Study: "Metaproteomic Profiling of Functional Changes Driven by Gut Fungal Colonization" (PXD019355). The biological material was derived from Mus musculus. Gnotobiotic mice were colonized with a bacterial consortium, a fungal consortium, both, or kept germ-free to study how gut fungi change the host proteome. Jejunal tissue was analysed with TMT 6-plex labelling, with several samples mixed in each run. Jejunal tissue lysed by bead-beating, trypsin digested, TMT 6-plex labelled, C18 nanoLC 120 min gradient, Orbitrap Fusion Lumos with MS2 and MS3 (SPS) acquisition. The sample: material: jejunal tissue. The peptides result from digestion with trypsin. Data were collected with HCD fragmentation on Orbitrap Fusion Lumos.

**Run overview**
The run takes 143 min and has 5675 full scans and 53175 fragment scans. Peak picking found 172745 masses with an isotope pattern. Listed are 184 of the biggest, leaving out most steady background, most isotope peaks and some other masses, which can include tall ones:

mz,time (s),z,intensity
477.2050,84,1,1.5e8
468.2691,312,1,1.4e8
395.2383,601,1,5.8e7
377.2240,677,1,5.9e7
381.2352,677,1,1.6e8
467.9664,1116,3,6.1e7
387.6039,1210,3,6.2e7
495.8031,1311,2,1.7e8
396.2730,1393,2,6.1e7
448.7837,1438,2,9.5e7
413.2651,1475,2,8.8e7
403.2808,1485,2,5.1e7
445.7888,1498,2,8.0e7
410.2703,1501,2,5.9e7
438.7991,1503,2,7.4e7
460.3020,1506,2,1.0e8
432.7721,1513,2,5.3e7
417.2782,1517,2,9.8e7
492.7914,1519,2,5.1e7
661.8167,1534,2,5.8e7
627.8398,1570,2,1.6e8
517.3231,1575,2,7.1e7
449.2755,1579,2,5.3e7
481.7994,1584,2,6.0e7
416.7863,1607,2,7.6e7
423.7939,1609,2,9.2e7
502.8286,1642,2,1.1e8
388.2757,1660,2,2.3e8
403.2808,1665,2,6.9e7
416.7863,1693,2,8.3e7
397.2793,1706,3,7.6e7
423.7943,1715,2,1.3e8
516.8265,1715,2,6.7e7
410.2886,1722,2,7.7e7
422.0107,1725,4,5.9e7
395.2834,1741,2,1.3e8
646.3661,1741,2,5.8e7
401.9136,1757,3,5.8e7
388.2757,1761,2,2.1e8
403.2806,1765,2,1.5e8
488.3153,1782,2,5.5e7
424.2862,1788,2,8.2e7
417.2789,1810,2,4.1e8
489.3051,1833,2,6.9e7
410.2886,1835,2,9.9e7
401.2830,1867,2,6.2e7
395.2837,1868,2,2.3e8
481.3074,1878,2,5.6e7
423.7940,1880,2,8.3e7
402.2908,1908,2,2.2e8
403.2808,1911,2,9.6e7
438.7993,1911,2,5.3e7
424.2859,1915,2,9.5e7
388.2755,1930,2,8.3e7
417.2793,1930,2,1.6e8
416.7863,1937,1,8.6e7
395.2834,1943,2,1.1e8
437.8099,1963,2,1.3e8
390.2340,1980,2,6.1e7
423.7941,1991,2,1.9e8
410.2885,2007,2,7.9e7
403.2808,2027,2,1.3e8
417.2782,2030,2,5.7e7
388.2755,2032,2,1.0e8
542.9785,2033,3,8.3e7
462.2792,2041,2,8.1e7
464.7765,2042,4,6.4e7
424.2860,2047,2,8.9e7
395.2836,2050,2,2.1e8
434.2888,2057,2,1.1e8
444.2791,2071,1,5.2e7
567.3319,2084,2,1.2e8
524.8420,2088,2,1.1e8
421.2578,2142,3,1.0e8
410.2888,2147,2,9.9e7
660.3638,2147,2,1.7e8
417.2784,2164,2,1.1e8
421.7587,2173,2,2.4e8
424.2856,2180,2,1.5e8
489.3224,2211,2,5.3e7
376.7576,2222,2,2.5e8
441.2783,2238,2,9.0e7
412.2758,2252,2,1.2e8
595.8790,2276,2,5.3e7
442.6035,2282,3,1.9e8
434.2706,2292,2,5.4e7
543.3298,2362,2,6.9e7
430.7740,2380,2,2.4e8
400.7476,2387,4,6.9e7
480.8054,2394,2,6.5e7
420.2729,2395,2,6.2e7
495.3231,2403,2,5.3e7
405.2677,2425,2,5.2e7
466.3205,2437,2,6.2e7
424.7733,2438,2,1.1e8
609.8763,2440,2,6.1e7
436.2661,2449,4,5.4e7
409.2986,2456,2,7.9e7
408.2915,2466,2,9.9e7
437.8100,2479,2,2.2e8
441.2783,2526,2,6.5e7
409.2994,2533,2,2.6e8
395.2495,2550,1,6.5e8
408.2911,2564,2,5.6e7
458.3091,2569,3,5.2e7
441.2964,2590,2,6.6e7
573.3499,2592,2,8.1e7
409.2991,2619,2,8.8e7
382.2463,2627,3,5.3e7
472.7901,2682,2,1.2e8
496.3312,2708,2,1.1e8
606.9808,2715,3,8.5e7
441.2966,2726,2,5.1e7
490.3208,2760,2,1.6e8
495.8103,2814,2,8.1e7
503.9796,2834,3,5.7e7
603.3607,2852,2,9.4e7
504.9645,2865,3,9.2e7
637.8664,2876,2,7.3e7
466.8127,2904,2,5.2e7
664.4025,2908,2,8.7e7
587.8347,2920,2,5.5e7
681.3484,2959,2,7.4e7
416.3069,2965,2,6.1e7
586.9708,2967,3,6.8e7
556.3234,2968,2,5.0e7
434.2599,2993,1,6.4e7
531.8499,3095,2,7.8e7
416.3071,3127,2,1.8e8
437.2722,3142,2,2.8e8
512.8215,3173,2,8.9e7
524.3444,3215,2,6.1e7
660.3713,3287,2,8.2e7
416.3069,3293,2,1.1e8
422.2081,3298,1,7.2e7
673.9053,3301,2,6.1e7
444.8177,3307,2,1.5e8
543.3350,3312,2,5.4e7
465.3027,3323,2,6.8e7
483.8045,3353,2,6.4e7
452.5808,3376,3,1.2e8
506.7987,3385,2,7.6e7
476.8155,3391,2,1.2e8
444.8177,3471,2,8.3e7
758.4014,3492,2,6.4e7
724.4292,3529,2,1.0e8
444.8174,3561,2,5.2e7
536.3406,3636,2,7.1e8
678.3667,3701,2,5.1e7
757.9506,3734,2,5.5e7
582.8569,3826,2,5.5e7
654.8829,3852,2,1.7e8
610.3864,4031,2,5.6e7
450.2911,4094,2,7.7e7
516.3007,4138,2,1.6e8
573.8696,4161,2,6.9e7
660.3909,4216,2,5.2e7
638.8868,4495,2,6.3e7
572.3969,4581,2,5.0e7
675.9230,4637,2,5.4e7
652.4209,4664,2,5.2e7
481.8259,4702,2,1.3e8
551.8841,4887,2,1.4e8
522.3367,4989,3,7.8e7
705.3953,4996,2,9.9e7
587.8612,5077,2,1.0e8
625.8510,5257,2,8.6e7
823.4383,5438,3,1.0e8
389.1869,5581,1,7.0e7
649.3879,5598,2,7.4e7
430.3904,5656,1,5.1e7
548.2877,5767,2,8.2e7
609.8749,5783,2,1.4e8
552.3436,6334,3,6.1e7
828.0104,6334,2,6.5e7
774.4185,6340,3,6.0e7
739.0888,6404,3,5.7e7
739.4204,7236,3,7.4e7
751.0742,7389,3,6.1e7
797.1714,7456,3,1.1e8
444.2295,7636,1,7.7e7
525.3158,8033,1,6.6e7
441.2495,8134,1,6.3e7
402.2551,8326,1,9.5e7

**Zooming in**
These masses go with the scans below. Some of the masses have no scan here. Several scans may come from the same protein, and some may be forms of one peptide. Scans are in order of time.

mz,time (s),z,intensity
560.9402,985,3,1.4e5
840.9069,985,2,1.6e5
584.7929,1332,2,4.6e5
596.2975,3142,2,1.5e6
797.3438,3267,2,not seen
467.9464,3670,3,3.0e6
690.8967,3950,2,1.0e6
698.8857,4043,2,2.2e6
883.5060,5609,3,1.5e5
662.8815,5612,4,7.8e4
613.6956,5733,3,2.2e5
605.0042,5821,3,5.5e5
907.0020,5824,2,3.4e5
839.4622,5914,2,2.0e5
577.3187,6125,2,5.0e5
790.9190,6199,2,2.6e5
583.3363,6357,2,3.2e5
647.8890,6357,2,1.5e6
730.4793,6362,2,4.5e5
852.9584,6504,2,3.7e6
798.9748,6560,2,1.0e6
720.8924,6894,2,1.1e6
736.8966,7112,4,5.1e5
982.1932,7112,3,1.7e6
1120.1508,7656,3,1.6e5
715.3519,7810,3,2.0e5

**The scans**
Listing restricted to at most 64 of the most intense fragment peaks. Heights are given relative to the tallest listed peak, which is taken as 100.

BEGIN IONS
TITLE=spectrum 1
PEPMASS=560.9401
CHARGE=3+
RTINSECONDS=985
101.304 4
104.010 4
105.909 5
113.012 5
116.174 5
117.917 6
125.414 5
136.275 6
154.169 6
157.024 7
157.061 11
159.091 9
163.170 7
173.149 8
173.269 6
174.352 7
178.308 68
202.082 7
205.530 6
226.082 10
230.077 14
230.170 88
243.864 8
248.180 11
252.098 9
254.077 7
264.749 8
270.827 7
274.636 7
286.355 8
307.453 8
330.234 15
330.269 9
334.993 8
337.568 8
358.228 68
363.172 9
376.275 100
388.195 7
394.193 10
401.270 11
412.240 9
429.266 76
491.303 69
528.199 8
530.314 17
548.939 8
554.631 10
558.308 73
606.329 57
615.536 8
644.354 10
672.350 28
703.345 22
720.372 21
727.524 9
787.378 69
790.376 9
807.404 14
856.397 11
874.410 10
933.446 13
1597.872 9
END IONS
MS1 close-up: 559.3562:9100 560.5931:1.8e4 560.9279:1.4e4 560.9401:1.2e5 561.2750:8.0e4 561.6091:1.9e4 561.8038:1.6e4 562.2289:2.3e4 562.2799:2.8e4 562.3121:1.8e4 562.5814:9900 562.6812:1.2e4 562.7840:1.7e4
Peak assignments: int(SN) at 202.082, int(ND) at 230.077, tag ion at 230.170, a1+ at 330.234, b1+ at 358.228, y1+ at 376.275, a2+ at 401.270, b2-NH3+ at 412.240, b2+ at 429.266, y2+ at 491.303, a3+ at 530.314, b3+ at 558.308, y3+ at 606.329, a4+ at 644.354, b4+ at 672.350, y4-NH3+ at 703.345, y4+ at 720.372, b5+ at 787.378, y5-NH3+ at 790.376, y5+ at 807.404, b6-H2O+ at 856.397, b6+ at 874.410
Candidate: [TMT6plex]-QAENDSSNDDK[TMT6plex]
Conf.: 99%

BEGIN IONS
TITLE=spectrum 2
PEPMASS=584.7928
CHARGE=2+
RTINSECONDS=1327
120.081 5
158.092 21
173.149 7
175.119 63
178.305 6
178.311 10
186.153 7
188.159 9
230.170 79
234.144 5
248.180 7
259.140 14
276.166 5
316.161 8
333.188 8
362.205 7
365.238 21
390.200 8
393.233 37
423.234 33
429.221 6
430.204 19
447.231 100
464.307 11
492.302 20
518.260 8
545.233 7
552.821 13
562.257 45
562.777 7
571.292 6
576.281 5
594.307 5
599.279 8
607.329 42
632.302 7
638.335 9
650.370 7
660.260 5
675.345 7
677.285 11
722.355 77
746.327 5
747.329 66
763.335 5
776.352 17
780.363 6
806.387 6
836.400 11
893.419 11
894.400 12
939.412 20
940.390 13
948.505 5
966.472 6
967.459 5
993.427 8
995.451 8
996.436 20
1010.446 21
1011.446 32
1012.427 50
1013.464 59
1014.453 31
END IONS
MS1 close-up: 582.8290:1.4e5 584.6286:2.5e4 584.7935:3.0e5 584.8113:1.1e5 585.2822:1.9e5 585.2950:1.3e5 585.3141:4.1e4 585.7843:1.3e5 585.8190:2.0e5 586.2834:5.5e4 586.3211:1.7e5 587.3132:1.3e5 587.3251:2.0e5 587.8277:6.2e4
Peak assignments: y1-NH3+ at 158.092, y1+ at 175.119, tag ion at 230.170, y2-NH3+ at 259.140, y2+ at 276.166, y3-NH3+ at 316.161, y3+ at 333.188, a1+ at 365.238, b1+ at 393.233, y4-H2O+ at 429.221, y4-NH3+ at 430.204, y4+ at 447.231, a2+ at 464.307, b2+ at 492.302, y5-NH3+ at 545.233, y5+ at 562.257, precursor-NH3++ at 576.281, b3+ at 607.329, y6-NH3+ at 660.260, y6+ at 677.285, b4+ at 722.355, y7+ at 776.352, b5+ at 836.400, b6+ at 893.419
Candidate: [TMT6plex]-YVDDNGTR
Conf.: 99%

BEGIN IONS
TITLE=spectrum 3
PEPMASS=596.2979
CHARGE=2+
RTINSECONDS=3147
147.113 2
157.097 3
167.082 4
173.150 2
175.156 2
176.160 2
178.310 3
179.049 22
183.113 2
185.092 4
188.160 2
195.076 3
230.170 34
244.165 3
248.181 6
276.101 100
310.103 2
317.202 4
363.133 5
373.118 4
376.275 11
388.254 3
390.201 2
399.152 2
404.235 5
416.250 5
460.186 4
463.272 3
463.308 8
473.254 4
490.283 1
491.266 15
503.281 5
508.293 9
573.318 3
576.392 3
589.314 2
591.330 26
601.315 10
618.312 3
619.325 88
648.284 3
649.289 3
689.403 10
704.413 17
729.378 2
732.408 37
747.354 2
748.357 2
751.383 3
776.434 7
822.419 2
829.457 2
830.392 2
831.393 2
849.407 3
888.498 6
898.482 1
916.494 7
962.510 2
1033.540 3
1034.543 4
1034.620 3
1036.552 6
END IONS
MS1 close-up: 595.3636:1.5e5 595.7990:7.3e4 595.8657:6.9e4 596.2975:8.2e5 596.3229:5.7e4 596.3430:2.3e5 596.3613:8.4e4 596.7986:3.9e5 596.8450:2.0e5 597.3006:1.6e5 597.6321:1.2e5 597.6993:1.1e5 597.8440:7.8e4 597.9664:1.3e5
Peak assignments: int(PS-CO) at 157.097, int(PS-H2O) at 167.082, y1+ at 179.049, int(PS) at 185.092, tag ion at 230.170, y2+ at 276.101, b1+ at 317.202, y3+ at 363.133, b2+ at 404.235, y4+ at 460.186, a3+ at 463.272, b3-H2O+ at 473.254, b3+ at 491.266, a4+ at 591.330, b4-H2O+ at 601.315, b4+ at 619.325, a5+ at 704.413, b5+ at 732.408, b6+ at 829.457, a7+ at 888.498, b7-H2O+ at 898.482, b7+ at 916.494
Candidate: [TMT6plex]-SSSQIPSPC[Carbamidomethyl]
Conf.: 99%

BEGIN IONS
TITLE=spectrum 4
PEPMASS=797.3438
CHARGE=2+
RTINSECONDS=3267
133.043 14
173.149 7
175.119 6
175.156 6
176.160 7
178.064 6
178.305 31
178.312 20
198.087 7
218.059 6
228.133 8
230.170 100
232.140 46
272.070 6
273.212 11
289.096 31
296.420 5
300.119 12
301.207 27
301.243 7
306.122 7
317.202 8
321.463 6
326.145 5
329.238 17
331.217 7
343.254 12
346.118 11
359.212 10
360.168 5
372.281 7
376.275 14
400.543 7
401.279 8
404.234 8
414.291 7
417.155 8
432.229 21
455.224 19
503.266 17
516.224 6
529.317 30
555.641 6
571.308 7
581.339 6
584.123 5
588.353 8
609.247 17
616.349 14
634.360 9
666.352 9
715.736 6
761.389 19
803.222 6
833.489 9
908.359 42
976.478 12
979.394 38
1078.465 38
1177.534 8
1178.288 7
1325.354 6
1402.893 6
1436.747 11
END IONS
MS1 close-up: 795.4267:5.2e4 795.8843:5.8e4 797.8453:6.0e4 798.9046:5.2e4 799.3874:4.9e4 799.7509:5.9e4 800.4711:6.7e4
Peak assignments: imm(C(cam)) at 133.043, y1+ at 175.119, y2+ at 232.140, b3+ at 289.096, int(PSD) at 300.119, int(GC[Carbamidomethyl]Q) at 346.118, b4+ at 417.155, b5+ at 516.224, y5+ at 609.247, y8+ at 908.359, y9+ at 979.394, y10+ at 1078.465, y11+ at 1177.534
Candidate: AGC[Carbamidomethyl]QVVAPSDMMDGR
Conf.: 99%

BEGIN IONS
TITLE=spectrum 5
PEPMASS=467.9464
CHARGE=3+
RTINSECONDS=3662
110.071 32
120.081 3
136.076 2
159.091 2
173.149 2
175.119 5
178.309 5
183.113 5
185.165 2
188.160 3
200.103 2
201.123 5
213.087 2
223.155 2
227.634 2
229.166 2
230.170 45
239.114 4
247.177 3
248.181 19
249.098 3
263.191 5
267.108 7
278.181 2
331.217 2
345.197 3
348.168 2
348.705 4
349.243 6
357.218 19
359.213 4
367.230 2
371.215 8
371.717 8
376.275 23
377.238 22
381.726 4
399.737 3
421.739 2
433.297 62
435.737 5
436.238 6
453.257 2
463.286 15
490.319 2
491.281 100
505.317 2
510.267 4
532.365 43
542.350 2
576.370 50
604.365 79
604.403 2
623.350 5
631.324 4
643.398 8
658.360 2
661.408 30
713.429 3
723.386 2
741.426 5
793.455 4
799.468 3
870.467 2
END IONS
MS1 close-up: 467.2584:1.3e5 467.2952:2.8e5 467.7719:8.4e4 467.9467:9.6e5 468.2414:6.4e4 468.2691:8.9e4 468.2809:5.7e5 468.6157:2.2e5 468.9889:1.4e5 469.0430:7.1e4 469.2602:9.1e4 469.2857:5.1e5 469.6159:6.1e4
Peak assignments: imm(H) at 110.071, imm(F) at 120.081, tag ion at 230.170, int(HE-CO) at 239.114, int(HE-H2O) at 249.098, int(HE) at 267.108, a1+ at 349.243, b4++ at 371.215, y1+ at 376.275, b1+ at 377.238, y5++ at 399.737, y2+ at 433.297, b5++ at 435.737, a2+ at 463.286, b2+ at 491.281, y3+ at 532.365, a3+ at 576.370, b3+ at 604.365, y4-H2O+ at 643.398, y4+ at 661.408, a4+ at 713.429, b4+ at 741.426, b5+ at 870.467
Candidate: [TMT6plex]-FNLHEVGK[TMT6plex]
Conf.: 99%

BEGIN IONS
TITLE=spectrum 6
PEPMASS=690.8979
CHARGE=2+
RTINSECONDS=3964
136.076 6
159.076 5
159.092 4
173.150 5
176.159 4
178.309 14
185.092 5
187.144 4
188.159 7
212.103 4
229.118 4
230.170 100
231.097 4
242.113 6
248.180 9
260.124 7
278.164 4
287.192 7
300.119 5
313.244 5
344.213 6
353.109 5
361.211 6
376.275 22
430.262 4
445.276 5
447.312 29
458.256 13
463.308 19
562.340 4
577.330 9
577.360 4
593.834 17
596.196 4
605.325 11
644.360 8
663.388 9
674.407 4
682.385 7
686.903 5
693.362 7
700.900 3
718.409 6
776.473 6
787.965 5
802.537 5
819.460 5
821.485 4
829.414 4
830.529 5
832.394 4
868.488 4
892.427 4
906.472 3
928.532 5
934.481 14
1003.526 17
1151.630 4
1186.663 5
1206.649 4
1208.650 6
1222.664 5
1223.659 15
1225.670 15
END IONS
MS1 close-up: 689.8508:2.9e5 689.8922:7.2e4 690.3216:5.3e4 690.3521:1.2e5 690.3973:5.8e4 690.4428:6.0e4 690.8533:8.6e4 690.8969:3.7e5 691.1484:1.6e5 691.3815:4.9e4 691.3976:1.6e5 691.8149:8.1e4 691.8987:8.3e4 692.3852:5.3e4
Peak assignments: tag ion at 230.170, b1+ at 344.213, y1+ at 376.275, a2+ at 430.262, y2+ at 447.312, b2+ at 458.256, y3+ at 562.340, a3+ at 577.330, b3+ at 605.325, y4+ at 663.388, precursor-NH3++ at 682.385, b4+ at 718.409, y5+ at 776.473, b5+ at 819.460, b6+ at 934.481
Candidate: [TMT6plex]-NNFLTDAK[TMT6plex]
Conf.: 99%

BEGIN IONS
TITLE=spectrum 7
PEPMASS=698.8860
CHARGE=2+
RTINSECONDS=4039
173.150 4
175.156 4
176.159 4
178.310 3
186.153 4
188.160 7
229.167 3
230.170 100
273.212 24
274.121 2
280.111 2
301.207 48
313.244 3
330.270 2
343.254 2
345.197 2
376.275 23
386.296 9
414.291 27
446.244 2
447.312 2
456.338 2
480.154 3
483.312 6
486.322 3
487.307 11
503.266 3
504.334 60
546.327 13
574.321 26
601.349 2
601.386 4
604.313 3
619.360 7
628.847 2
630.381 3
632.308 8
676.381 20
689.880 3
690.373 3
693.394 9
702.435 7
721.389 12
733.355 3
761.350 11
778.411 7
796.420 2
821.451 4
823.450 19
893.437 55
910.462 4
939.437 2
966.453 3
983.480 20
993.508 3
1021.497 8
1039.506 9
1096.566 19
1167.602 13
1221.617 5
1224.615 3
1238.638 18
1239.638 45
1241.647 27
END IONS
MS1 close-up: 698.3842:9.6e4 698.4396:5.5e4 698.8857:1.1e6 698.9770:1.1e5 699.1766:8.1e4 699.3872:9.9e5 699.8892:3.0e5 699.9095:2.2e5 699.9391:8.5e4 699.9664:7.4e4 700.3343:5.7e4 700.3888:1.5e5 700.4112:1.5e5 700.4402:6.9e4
Peak assignments: tag ion at 230.170, a1+ at 273.212, int(LC[Carbamidomethyl]) at 274.121, b1+ at 301.207, y1+ at 376.275, a2+ at 386.296, b2+ at 414.291, int(C[Carbamidomethyl]FGD) at 480.154, y2-H2O+ at 486.322, y2-NH3+ at 487.307, y2+ at 504.334, a3+ at 546.327, b3+ at 574.321, y3-H2O+ at 601.349, y3+ at 619.360, y4+ at 676.381, precursor-H2O++ at 689.880, precursor-NH3++ at 690.373, a4+ at 693.394, b4+ at 721.389, b5+ at 778.411, y5+ at 823.450, b6+ at 893.437, y6-NH3+ at 966.453, y6+ at 983.480, a7+ at 993.508, b7+ at 1021.497, y7+ at 1096.566
Candidate: [TMT6plex]-ALC[Carbamidomethyl]FGDQK[TMT6plex]
Conf.: 99%

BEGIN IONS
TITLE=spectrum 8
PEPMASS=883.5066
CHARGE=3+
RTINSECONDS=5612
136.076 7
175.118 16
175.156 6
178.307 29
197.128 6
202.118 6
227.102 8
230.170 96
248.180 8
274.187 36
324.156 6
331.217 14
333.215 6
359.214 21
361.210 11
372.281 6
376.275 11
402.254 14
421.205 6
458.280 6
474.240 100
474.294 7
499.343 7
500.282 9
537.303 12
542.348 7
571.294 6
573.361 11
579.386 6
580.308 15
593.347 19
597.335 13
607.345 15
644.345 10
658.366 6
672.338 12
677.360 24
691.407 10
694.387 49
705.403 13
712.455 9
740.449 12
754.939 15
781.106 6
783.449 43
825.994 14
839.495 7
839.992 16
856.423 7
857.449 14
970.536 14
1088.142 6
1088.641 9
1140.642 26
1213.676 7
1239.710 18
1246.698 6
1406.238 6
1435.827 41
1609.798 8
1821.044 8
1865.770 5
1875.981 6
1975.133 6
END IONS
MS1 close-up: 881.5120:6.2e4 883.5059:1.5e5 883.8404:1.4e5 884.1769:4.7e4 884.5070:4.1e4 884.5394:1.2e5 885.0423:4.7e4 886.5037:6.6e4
Peak assignments: imm(Y) at 136.076, y1+ at 175.118, int(PV) at 197.128, y3++ at 202.118, int(PE) at 227.102, tag ion at 230.170, y2+ at 274.187, int(PPE) at 324.156, a1+ at 331.217, b1+ at 359.214, int(PPPE) at 421.205, b2+ at 474.240, y4+ at 500.282, int(PSK[TMT6plex]) at 542.348, b3+ at 571.294, int(PVVGII) at 579.386, y5-NH3+ at 580.308, y5+ at 597.335, b7++ at 607.345, a4+ at 644.345, b4+ at 672.338, y6-NH3+ at 677.360, y6+ at 694.387, b9++ at 705.403, int(PTPSK[TMT6plex]) at 740.449, b10++ at 754.939, b11++ at 783.449, b12++ at 839.992, b6+ at 856.423, y7+ at 857.449, y8+ at 970.536, y18++ at 1088.142, y18++ isotope at 1088.641, y10+ at 1140.642, b7+ at 1213.676, y11+ at 1239.710, y13+ at 1435.827
Candidate: [TMT6plex]-EDPTPSK[TMT6plex]PVVGIIYPPPEVR
Conf.: 99%

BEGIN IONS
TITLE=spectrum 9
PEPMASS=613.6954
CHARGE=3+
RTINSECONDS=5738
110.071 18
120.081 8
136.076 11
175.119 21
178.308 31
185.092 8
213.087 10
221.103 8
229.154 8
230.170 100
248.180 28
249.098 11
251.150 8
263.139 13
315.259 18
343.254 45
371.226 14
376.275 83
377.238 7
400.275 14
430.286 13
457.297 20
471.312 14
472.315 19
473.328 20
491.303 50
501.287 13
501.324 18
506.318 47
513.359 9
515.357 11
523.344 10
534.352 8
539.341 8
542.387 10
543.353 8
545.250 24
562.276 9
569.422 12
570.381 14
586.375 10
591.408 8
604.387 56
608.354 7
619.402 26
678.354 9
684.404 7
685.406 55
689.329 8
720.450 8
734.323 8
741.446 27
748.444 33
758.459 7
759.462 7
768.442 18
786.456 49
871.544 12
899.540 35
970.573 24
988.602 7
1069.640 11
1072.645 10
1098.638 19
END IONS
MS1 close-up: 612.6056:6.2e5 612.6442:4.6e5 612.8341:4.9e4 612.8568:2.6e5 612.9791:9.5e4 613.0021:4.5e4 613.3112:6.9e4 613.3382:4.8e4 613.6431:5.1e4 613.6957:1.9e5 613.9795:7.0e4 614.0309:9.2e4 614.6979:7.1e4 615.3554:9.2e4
Peak assignments: imm(H) at 110.071, tag ion at 230.170, int(HL) at 251.150, a1+ at 315.259, b1+ at 343.254, y4++ at 371.226, y1+ at 376.275, b2+ at 457.297, y2+ at 491.303, a3+ at 542.387, b3+ at 570.381, y3-H2O+ at 586.375, y3+ at 604.387, b4+ at 685.406, y4+ at 741.446, a5+ at 758.459, b5-H2O+ at 768.442, b5+ at 786.456, a6+ at 871.544, b6+ at 899.540, b7+ at 970.573, b8+ at 1098.638
Candidate: [TMT6plex]-LNLDTLAQHLDK[TMT6plex]
Conf.: 99%

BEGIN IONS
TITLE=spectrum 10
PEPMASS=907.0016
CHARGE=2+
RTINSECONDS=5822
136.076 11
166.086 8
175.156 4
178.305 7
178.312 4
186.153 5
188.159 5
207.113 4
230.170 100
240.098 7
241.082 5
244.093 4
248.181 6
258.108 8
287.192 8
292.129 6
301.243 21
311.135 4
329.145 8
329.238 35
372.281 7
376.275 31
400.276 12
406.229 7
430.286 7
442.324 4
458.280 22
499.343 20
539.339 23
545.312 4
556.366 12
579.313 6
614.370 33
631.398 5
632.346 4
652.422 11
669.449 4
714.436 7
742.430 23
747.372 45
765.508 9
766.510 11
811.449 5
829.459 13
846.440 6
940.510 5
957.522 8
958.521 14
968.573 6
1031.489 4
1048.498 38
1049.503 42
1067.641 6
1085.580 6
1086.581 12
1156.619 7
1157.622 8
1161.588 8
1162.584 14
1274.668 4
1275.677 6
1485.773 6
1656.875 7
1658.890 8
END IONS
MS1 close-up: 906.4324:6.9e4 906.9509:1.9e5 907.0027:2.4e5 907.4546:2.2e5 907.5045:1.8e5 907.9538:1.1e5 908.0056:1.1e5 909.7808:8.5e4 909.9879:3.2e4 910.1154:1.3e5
Peak assignments: imm(Y) at 136.076, tag ion at 230.170, a1+ at 301.243, b1+ at 329.238, y1+ at 376.275, a2+ at 430.286, b2+ at 458.280, y2+ at 539.339, b3+ at 545.312, b4+ at 632.346, y3+ at 652.422, b5+ at 747.372, y4+ at 765.508, b6+ at 846.440, b8+ at 1048.498, b8+ isotope at 1049.503, b9+ at 1161.588, b10+ at 1274.668, b10+ isotope at 1275.677
Candidate: [TMT6plex]-VESSDVSDLLYK[TMT6plex]
Conf.: 99%

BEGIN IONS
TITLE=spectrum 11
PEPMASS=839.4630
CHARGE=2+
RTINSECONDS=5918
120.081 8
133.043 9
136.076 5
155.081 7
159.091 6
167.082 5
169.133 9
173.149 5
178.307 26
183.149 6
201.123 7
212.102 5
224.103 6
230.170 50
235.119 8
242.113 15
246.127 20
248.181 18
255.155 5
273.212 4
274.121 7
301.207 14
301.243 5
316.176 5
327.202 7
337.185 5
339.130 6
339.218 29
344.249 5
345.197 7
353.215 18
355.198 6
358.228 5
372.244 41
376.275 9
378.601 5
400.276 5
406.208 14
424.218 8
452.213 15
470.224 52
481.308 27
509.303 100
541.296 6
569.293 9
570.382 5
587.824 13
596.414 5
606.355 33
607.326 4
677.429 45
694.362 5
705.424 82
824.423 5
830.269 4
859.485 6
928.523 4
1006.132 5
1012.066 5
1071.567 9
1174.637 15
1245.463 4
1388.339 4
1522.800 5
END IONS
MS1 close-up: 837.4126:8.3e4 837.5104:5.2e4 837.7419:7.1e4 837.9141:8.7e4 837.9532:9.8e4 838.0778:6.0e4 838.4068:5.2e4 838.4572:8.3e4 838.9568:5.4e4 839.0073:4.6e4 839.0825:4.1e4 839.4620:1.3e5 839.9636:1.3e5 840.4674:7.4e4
Peak assignments: imm(C(cam)) at 133.043, int(PGS-H2O) at 224.103, tag ion at 230.170, int(PGS) at 242.113, a1+ at 273.212, b1+ at 301.207, a2+ at 344.249, int(PGSL) at 355.198, b2+ at 372.244, int(PGSLD) at 470.224, a3+ at 481.308, b3+ at 509.303, int(PGSLDV) at 569.293, b10++ at 587.824, b4+ at 606.355, a5+ at 677.429, b5+ at 705.424, b8-H2O+ at 928.523, b10+ at 1174.637
Candidate: [TMT6plex]-AAHPVPGSLDVC[Carbamidomethyl]LI
Conf.: 99%

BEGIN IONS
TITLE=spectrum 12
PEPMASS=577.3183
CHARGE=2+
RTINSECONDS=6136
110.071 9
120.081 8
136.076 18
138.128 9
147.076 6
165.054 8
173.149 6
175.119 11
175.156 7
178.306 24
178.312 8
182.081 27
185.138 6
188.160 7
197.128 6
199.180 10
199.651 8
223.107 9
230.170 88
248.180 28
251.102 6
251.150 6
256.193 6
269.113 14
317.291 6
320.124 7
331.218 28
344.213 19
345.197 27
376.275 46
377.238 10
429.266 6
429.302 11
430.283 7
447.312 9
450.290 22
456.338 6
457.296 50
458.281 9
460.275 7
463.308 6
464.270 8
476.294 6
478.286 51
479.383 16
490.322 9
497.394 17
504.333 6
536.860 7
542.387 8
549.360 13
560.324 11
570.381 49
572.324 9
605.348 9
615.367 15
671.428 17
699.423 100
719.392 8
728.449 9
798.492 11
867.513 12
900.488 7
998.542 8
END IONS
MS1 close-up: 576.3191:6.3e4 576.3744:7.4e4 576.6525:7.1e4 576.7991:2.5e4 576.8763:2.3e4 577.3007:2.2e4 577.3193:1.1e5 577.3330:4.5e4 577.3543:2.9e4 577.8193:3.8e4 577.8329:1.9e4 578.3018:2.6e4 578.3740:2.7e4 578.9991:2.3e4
Peak assignments: imm(Y) at 136.076, y1+ at 182.081, tag ion at 230.170, y2-H2O+ at 251.102, y2+ at 269.113, b1+ at 344.213, a2+ at 429.302, b2+ at 457.296, a3+ at 542.387, b3+ at 570.381, a4+ at 671.428, b4+ at 699.423, b5+ at 798.492, b6-H2O+ at 867.513
Candidate: [TMT6plex]-NLLEVSSY
Conf.: 99%

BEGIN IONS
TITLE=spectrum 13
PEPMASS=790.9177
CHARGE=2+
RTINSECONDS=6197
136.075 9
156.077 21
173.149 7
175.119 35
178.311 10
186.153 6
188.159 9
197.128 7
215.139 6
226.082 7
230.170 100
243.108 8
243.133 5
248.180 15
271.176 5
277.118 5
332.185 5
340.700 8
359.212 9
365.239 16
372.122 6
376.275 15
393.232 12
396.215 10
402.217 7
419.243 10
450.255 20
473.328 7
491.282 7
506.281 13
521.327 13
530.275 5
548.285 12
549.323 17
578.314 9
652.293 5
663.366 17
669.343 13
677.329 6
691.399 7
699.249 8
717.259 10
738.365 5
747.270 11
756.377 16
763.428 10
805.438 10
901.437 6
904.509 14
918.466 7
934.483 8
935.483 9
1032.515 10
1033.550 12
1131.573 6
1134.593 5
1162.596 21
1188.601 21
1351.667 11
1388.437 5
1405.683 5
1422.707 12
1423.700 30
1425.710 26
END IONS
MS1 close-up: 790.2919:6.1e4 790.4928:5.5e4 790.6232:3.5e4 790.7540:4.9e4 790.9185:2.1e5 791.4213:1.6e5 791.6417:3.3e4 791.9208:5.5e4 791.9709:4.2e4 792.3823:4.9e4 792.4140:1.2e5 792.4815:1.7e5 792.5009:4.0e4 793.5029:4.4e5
Peak assignments: imm(Y) at 136.075, y1+ at 175.119, tag ion at 230.170, y2-NH3+ at 271.176, a1+ at 365.239, b1+ at 393.232, y3-NH3+ at 402.217, y3+ at 419.243, b2+ at 450.255, a3+ at 521.327, y4-H2O+ at 530.275, y4+ at 548.285, b3+ at 549.323, b4+ at 663.366, y5+ at 677.329, y7-NH3+ at 901.437, b6+ at 904.509, y7+ at 918.466, y8+ at 1032.515, b7+ at 1033.550, y9+ at 1131.573, a8+ at 1134.593, b8+ at 1162.596, y10+ at 1188.601
Candidate: [TMT6plex]-YGVNQLEEMLR
Conf.: 99%

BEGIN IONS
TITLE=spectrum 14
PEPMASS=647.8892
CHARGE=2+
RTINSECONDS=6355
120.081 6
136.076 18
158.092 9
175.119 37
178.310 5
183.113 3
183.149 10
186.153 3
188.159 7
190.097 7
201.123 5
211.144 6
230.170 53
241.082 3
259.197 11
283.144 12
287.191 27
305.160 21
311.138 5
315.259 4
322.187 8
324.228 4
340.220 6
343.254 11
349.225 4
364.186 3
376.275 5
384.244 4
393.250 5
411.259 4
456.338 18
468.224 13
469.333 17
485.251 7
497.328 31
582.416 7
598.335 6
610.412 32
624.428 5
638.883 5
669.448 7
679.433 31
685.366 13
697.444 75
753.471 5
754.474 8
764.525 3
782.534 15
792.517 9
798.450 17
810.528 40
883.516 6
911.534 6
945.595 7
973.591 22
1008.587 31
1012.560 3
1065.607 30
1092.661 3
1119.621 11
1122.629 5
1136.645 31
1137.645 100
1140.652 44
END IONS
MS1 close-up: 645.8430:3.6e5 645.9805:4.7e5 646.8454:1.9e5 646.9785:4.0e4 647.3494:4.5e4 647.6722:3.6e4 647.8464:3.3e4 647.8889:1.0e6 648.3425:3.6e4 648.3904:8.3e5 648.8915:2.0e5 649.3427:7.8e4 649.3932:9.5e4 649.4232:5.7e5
Peak assignments: imm(F) at 120.081, imm(Y) at 136.076, y1-NH3+ at 158.092, y1+ at 175.119, int(LS-H2O) at 183.113, int(PI-CO) at 183.149, int(LS) at 201.123, int(PI) at 211.144, tag ion at 230.170, a1+ at 259.197, int(YF-CO) at 283.144, b1+ at 287.191, y2-NH3+ at 305.160, int(YF) at 311.138, y2+ at 322.187, int(PIL) at 324.228, int(SIY) at 364.186, b2+ at 384.244, int(PILS) at 411.259, y3-NH3+ at 468.224, a3+ at 469.333, y3+ at 485.251, b3+ at 497.328, a4+ at 582.416, y4+ at 598.335, b4+ at 610.412, precursor-H2O++ at 638.883, a5+ at 669.448, b5-H2O+ at 679.433, y5+ at 685.366, b5+ at 697.444, a6+ at 782.534, b6-H2O+ at 792.517, y6+ at 798.450, b6+ at 810.528, y7+ at 911.534, a7+ at 945.595, b7+ at 973.591, y8+ at 1008.587
Candidate: [TMT6plex]-GPILSIYFR
Conf.: 99%

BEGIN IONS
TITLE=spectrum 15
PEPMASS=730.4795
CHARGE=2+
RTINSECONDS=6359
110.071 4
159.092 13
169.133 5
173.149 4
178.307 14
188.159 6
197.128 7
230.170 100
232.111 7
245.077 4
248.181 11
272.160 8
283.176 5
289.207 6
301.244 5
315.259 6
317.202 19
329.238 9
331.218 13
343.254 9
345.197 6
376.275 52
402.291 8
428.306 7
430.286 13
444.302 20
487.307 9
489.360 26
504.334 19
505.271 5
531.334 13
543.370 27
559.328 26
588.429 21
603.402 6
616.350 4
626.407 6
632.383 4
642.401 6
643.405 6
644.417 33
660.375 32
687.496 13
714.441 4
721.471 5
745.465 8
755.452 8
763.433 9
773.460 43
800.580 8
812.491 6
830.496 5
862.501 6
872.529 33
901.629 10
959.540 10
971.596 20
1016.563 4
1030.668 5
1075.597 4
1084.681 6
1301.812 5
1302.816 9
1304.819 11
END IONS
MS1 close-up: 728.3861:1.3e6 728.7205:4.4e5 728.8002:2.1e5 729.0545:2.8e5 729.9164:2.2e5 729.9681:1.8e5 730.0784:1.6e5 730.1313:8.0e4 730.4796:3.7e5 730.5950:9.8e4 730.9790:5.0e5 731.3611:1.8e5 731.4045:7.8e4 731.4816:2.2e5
Peak assignments: tag ion at 230.170, a1+ at 289.207, b1+ at 317.202, y1+ at 376.275, a2+ at 402.291, b2+ at 430.286, y2+ at 489.360, a3+ at 531.334, b3+ at 559.328, y3+ at 588.429, a4+ at 632.383, b4+ at 660.375, y4+ at 687.496, precursor-H2O++ at 721.471, a5+ at 745.465, b5-H2O+ at 755.452, b5+ at 773.460, y5+ at 800.580, b6+ at 872.529, y6+ at 901.629, b7+ at 971.596, y7+ at 1030.668, b8+ at 1084.681
Candidate: [TMT6plex]-SLETLVVLK[TMT6plex]
Conf.: 99%

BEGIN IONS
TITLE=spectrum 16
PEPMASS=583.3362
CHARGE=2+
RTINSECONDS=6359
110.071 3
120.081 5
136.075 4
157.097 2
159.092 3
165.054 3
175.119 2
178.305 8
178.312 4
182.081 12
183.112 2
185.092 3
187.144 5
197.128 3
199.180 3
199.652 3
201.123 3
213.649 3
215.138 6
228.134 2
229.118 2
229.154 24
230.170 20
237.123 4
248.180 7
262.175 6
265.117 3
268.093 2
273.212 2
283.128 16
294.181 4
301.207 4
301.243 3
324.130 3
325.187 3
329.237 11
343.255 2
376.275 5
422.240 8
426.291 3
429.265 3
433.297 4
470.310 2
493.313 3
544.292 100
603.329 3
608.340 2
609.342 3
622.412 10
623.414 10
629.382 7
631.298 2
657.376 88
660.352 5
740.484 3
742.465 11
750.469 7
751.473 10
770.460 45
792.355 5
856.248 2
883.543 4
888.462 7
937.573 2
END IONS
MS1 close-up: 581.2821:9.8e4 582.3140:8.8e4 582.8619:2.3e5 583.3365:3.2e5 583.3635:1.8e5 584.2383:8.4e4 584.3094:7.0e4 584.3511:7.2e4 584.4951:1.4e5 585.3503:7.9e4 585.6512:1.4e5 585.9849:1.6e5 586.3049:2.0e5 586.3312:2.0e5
Peak assignments: imm(Y) at 136.075, y1+ at 182.081, int(IT-CO) at 187.144, int(IT-H2O) at 197.128, int(DI-CO) at 201.123, int(IT) at 215.138, int(DI) at 229.118, tag ion at 230.170, y2-H2O+ at 265.117, a1+ at 273.212, y2+ at 283.128, b1+ at 301.207, b3+ at 429.265, b4+ at 544.292, a5+ at 629.382, b5+ at 657.376, a6+ at 742.465, b6+ at 770.460, b7+ at 883.543
Candidate: [TMT6plex]-AGADIIITY
Conf.: 99%

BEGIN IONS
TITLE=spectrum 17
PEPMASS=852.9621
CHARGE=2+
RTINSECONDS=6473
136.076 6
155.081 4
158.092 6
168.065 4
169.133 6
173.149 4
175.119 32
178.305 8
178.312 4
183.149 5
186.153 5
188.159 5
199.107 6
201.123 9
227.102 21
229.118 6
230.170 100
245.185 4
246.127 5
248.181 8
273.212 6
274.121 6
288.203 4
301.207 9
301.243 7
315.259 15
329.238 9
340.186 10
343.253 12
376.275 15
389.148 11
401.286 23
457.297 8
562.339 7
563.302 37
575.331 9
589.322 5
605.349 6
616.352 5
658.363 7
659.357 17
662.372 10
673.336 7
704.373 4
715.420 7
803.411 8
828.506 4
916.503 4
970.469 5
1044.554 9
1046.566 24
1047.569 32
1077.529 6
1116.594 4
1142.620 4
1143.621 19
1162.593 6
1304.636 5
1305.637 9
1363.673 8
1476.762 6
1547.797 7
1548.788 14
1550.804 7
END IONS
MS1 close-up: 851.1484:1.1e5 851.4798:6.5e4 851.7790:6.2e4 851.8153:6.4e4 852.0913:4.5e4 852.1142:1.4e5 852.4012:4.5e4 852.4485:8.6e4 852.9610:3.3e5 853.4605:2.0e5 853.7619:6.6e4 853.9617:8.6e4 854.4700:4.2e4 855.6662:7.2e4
Peak assignments: y1-NH3+ at 158.092, y1+ at 175.119, tag ion at 230.170, a1+ at 273.212, b1+ at 301.207, b3+ at 563.302, y5+ at 575.331, b4+ at 662.372, y6+ at 704.373, y10+ at 1142.620
Candidate: [TMT6plex]-AFDVPIEEGPVFR
Conf.: 99%

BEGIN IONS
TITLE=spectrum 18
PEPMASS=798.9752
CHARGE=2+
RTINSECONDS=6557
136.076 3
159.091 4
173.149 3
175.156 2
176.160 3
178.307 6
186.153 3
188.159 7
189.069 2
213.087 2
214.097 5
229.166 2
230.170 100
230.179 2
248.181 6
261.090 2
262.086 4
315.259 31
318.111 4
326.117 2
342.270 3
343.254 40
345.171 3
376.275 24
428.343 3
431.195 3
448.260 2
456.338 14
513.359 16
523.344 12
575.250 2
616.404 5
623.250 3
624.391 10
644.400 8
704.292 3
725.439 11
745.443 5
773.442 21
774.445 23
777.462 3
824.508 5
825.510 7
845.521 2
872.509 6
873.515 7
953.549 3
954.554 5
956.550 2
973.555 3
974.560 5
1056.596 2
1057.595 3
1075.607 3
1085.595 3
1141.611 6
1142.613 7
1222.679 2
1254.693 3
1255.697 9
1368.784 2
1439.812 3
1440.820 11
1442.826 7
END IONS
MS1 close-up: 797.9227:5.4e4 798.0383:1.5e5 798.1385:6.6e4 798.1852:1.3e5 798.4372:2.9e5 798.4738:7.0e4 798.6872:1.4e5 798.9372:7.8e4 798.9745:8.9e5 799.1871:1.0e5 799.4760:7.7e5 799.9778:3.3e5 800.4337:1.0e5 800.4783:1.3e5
Peak assignments: int(GM) at 189.069, tag ion at 230.170, int(ME) at 261.090, a1+ at 315.259, int(GME) at 318.111, b1+ at 343.254, y1+ at 376.275, a2+ at 428.343, int(LGME) at 431.195, b2+ at 456.338, b3+ at 513.359, y2+ at 523.344, a4+ at 616.404, y3+ at 624.391, b4+ at 644.400, y4+ at 725.439, a5+ at 745.443, b5+ at 773.442, y5+ at 824.508, b6+ at 872.509, y6+ at 953.549, b7+ at 973.555, b8-H2O+ at 1056.596, b8-H2O+ isotope at 1057.595, y8+ at 1141.611, y8+ isotope at 1142.613, y9+ at 1254.693
Candidate: [TMT6plex]-ILGMEVTTFK[TMT6plex]
Conf.: 99%

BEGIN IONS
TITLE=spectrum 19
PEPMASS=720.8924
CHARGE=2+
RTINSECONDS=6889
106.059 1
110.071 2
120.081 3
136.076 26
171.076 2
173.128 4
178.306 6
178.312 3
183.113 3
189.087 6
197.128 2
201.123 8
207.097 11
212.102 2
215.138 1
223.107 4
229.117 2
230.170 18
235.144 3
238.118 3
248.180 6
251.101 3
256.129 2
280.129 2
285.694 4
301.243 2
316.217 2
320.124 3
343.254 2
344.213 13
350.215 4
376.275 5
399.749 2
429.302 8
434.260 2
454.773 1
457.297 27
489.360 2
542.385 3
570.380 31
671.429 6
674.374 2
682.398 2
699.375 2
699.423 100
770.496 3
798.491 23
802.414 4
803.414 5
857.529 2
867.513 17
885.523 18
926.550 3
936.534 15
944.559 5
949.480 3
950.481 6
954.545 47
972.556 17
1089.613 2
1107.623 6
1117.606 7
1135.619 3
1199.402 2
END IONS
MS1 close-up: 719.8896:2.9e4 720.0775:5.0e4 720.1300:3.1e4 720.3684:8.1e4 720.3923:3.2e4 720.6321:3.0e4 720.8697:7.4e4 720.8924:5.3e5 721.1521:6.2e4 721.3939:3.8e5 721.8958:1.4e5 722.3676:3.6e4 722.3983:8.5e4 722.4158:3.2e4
Against scan 12, the neutral mass is about 287.15 Da heavier. Recurring here: that scan's b1+, b2+, b3+, b4+ and b5+.
Peak assignments: imm(Y) at 136.076, int(VT-CO) at 173.128, int(VT-H2O) at 183.113, y2-H2O+ at 189.087, int(VT) at 201.123, y2+ at 207.097, int(SY-CO) at 223.107, int(EV) at 229.117, tag ion at 230.170, int(SY) at 251.101, a1+ at 316.217, b1+ at 344.213, a2+ at 429.302, b2+ at 457.297, a3+ at 542.385, b3+ at 570.380, a4+ at 671.429, b4-NH3+ at 682.398, b4+ at 699.423, a5+ at 770.496, b5+ at 798.491, a6+ at 857.529, b6-H2O+ at 867.513, b6+ at 885.523, a7+ at 944.559, b7-H2O+ at 954.545, b7+ at 972.556, a8+ at 1107.623, b8-H2O+ at 1117.606, b8+ at 1135.619
Candidate: [TMT6plex]-NLLEVSSYVTS
Conf.: 99%

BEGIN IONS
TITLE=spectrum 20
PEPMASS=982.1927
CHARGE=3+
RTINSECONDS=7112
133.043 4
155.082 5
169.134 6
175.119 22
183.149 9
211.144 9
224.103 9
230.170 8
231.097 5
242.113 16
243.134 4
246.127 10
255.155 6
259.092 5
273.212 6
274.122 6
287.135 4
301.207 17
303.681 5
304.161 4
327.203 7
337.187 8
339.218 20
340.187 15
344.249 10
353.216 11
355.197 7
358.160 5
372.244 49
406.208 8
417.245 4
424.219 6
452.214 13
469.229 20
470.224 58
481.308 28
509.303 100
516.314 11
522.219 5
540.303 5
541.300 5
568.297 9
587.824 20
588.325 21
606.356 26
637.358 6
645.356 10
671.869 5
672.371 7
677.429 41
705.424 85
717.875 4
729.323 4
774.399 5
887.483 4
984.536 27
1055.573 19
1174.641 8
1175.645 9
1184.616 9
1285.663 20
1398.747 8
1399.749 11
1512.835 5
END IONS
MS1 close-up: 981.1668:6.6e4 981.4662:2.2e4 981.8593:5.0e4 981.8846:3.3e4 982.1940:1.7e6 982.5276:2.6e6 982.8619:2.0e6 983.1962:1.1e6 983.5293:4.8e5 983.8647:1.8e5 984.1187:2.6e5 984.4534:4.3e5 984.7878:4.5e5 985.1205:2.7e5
Relative to scan 11, the neutral mass is about 1266.64 Da heavier. Recurring here: scan 11's b1+, b2+, b3+, b4+, b5+, b10+ and b10++.
Peak assignments: imm(C(cam)) at 133.043, int(PG) at 155.082, y1+ at 175.119, int(PL-CO) at 183.149, int(PL) at 211.144, int(PGS-H2O) at 224.103, tag ion at 230.170, int(TE) at 231.097, int(PGS) at 242.113, int(LE) at 243.134, int(C[Carbamidomethyl]L-CO) at 246.127, b3++ at 255.155, int(EE) at 259.092, a1+ at 273.212, int(C[Carbamidomethyl]L) at 274.122, y2-NH3+ at 287.135, b1+ at 301.207, b4++ at 303.681, y2+ at 304.161, int(PLE) at 340.187, a2+ at 344.249, b5++ at 353.216, int(PGSL) at 355.197, int(EEV) at 358.160, b2+ at 372.244, y3+ at 417.245, int(PLEE) at 469.229, int(PGSLD) at 470.224, a3+ at 481.308, b3+ at 509.303, y4+ at 516.314, int(PLEEV) at 568.297, b10++ at 587.824, b10++ isotope at 588.325, b4+ at 606.356, b11++ at 637.358, y5+ at 645.356, a5+ at 677.429, b5+ at 705.424, y6+ at 774.399, y7+ at 887.483, y8+ at 984.536, y9+ at 1055.573, b10+ at 1174.641, b10+ isotope at 1175.645, y10+ at 1184.616, y11+ at 1285.663, y12+ at 1398.747, y12+ isotope at 1399.749
Candidate: [TMT6plex]-AAHPVPGSLDVC[Carbamidomethyl]LITEAPLEEVIER
Conf.: 99%

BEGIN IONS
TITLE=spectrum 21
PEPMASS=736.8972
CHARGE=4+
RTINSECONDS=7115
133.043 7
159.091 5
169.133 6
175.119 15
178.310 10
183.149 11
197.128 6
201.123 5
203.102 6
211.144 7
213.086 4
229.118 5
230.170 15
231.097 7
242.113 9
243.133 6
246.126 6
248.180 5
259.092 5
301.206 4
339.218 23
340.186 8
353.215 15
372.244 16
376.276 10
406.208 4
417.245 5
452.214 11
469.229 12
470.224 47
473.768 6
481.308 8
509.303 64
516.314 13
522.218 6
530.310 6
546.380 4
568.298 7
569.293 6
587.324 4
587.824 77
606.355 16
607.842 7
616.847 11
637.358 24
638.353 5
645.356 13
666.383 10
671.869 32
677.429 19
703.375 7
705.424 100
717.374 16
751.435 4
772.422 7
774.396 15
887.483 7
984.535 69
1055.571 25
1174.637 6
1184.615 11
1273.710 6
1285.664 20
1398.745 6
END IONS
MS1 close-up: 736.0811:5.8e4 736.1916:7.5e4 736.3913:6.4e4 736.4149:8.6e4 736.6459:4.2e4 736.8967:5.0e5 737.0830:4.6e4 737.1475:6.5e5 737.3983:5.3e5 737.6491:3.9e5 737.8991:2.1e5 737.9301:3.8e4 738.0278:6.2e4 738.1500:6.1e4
Same neutral mass as scan 20, at another charge and at about the same time. The peaks in common include scan 20's y5+, y6+, y7+, y8+, y9+, y10+, y11+ and y12+.
Peak assignments: imm(C(cam)) at 133.043, int(PV-CO) at 169.133, y1+ at 175.119, int(PL-CO) at 183.149, int(PV) at 197.128, int(SL) at 201.123, int(TE-CO) at 203.102, int(PL) at 211.144, int(TE-H2O) at 213.086, int(LD) at 229.118, tag ion at 230.170, int(TE) at 231.097, int(PGS) at 242.113, int(LE) at 243.133, int(EE) at 259.092, b1+ at 301.206, int(PLE) at 340.186, b5++ at 353.215, b2+ at 372.244, y3+ at 417.245, int(PLEE) at 469.229, int(PGSLD) at 470.224, b8++ at 473.768, a3+ at 481.308, b3+ at 509.303, y4+ at 516.314, b9++ at 530.310, int(PLEEV) at 568.298, int(PGSLDV) at 569.293, b10++ at 587.824, b4+ at 606.355, b11++ at 637.358, y5+ at 645.356, a5+ at 677.429, b5+ at 705.424, b12++ at 717.374, y6+ at 774.396, y7+ at 887.483, y8+ at 984.535, y9+ at 1055.571, b10+ at 1174.637, y10+ at 1184.615, b11+ at 1273.710, y11+ at 1285.664, y12+ at 1398.745
Candidate: [TMT6plex]-AAHPVPGSLDVC[Carbamidomethyl]LITEAPLEEVIER
Conf.: 99%

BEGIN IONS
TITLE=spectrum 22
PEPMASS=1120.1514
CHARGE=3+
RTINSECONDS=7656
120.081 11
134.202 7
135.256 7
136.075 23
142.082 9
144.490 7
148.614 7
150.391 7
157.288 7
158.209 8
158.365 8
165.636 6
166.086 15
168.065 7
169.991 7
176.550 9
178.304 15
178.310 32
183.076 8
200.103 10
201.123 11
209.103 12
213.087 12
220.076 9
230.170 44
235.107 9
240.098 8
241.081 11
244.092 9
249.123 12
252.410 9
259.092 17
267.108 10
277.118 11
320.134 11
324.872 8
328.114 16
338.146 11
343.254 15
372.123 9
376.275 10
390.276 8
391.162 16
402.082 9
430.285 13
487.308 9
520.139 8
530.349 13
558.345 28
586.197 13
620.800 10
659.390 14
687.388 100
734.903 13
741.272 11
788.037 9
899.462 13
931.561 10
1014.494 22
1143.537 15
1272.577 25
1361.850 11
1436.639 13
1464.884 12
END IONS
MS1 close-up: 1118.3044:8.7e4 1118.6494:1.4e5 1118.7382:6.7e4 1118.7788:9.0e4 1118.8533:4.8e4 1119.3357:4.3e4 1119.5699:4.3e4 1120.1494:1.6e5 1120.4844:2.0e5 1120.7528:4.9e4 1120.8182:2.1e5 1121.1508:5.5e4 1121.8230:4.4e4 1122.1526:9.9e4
Peak assignments: imm(F) at 120.081, imm(Y) at 136.075, y1+ at 166.086, tag ion at 230.170, int(EHA-H2O) at 320.134, int(PDD) at 328.114, int(EHA) at 338.146, b1+ at 343.254, y3-H2O+ at 391.162, b2+ at 430.285, b3+ at 487.308, a4+ at 530.349, b4+ at 558.345, int(PDDEE) at 586.197, a5+ at 659.390, b5+ at 687.388, b7+ at 899.462, b8+ at 1014.494, b9+ at 1143.537, b10+ at 1272.577
Candidate: [TMT6plex]-LSGAEPDDEEYQEFEEMLEHAEAAQDF
Conf.: 90%

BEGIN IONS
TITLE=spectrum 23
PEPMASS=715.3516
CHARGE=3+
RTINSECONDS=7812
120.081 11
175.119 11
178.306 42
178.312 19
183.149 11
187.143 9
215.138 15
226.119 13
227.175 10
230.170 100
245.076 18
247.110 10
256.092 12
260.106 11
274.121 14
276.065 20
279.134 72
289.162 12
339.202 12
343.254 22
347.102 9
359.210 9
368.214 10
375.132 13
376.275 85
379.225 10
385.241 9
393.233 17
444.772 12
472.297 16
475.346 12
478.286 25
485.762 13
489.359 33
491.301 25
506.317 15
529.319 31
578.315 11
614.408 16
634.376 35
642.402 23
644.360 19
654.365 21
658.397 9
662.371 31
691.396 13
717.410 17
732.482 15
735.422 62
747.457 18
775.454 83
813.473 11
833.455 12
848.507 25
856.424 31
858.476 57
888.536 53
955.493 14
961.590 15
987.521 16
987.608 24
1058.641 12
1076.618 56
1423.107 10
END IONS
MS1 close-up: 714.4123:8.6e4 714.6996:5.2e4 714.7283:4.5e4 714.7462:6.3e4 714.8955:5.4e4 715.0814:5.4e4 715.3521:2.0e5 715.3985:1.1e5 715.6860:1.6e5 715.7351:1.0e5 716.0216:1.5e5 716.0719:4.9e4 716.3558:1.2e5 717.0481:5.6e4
Peak assignments: imm(F) at 120.081, tag ion at 230.170, y2+ at 279.134, int(AC[Carbamidomethyl]D) at 347.102, int(C[Carbamidomethyl]DV) at 375.132, b2+ at 478.286, a4+ at 634.376, b4-H2O+ at 644.360, b4+ at 662.371, a5+ at 747.457, b5+ at 775.454, b6+ at 888.536, b7+ at 987.608, b8+ at 1058.641
Candidate: [TMT6plex]-TFPSLLVAC[Carbamidomethyl]DVC[Carbamidomethyl]LC[Carbamidomethyl]PY
Conf.: 90%

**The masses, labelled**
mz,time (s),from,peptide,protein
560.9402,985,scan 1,[TMT6plex]-QAENDSSNDDK[TMT6plex],Srrt
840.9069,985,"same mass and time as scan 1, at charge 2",[TMT6plex]-QAENDSSNDDK[TMT6plex],Srrt
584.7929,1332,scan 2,[TMT6plex]-YVDDNGTR,Psmb8
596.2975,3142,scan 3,[TMT6plex]-SSSQIPSPC[Carbamidomethyl],Glod5
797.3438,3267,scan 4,AGC[Carbamidomethyl]QVVAPSDMMDGR,Alad
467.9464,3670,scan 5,[TMT6plex]-FNLHEVGK[TMT6plex],Glod5
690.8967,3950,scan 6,[TMT6plex]-NNFLTDAK[TMT6plex],Srrt
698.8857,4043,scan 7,[TMT6plex]-ALC[Carbamidomethyl]FGDQK[TMT6plex],Glod5
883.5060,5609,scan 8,[TMT6plex]-EDPTPSK[TMT6plex]PVVGIIYPPPEVR,Sf3a1
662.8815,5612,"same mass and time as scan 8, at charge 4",[TMT6plex]-EDPTPSK[TMT6plex]PVVGIIYPPPEVR,Sf3a1
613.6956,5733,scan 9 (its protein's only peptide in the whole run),[TMT6plex]-LNLDTLAQHLDK[TMT6plex],Abhd11 (rests on one peptide)
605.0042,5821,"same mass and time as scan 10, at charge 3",[TMT6plex]-VESSDVSDLLYK[TMT6plex],Psmb8
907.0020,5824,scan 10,[TMT6plex]-VESSDVSDLLYK[TMT6plex],Psmb8
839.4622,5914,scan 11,[TMT6plex]-AAHPVPGSLDVC[Carbamidomethyl]LI,Glod5
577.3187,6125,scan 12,[TMT6plex]-NLLEVSSY,Glod5
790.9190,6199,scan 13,[TMT6plex]-YGVNQLEEMLR,Alad
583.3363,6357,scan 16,[TMT6plex]-AGADIIITY,Alad
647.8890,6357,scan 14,[TMT6plex]-GPILSIYFR,Glod5
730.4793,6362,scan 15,[TMT6plex]-SLETLVVLK[TMT6plex],Vmp1
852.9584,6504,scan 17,[TMT6plex]-AFDVPIEEGPVFR,Glod5
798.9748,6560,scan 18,[TMT6plex]-ILGMEVTTFK[TMT6plex],Glod5
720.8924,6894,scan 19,[TMT6plex]-NLLEVSSYVTS,Glod5
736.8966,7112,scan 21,[TMT6plex]-AAHPVPGSLDVC[Carbamidomethyl]LITEAPLEEVIER,Glod5
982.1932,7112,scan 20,[TMT6plex]-AAHPVPGSLDVC[Carbamidomethyl]LITEAPLEEVIER,Glod5
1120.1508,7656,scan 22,[TMT6plex]-LSGAEPDDEEYQEFEEMLEHAEAAQDF,Vmp1
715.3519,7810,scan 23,[TMT6plex]-TFPSLLVAC[Carbamidomethyl]DVC[Carbamidomethyl]LC[Carbamidomethyl]PY,Alad

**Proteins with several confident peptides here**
- Scans 1 and 6: 2 peptides of Serrate RNA effector molecule homolog (Srrt, Q99MR6). These scans cover residues 314-324 and 750-757 of its 875 residues.
- Scans 2 and 10: 2 peptides of Proteasome subunit beta type-8 (Psmb8, P28063). These scans cover residues 185-192 and 259-270 of its 276 residues.
- Scans 3, 5, 7, 11, 12, 14, 17, 18, 19, 20 and 21: 10 peptides of Glyoxalase domain-containing protein 5 (Glod5, Q9D8I3). These scans cover residues 13-21, 46-55, 60-75, 81-105, 108-120, 125-133 and 138-148 of its 148 residues.
- Scans 4, 13, 16 and 23: 4 peptides of Delta-aminolevulinic acid dehydratase (Alad, P10518). These scans cover residues 56-66, 111-126, 160-174 and 310-318 of its 330 residues.
- Scans 15 and 22: 2 peptides of Vacuole membrane protein 1 (Vmp1, Q99KU0). These scans cover residues 58-66 and 214-240 of its 406 residues.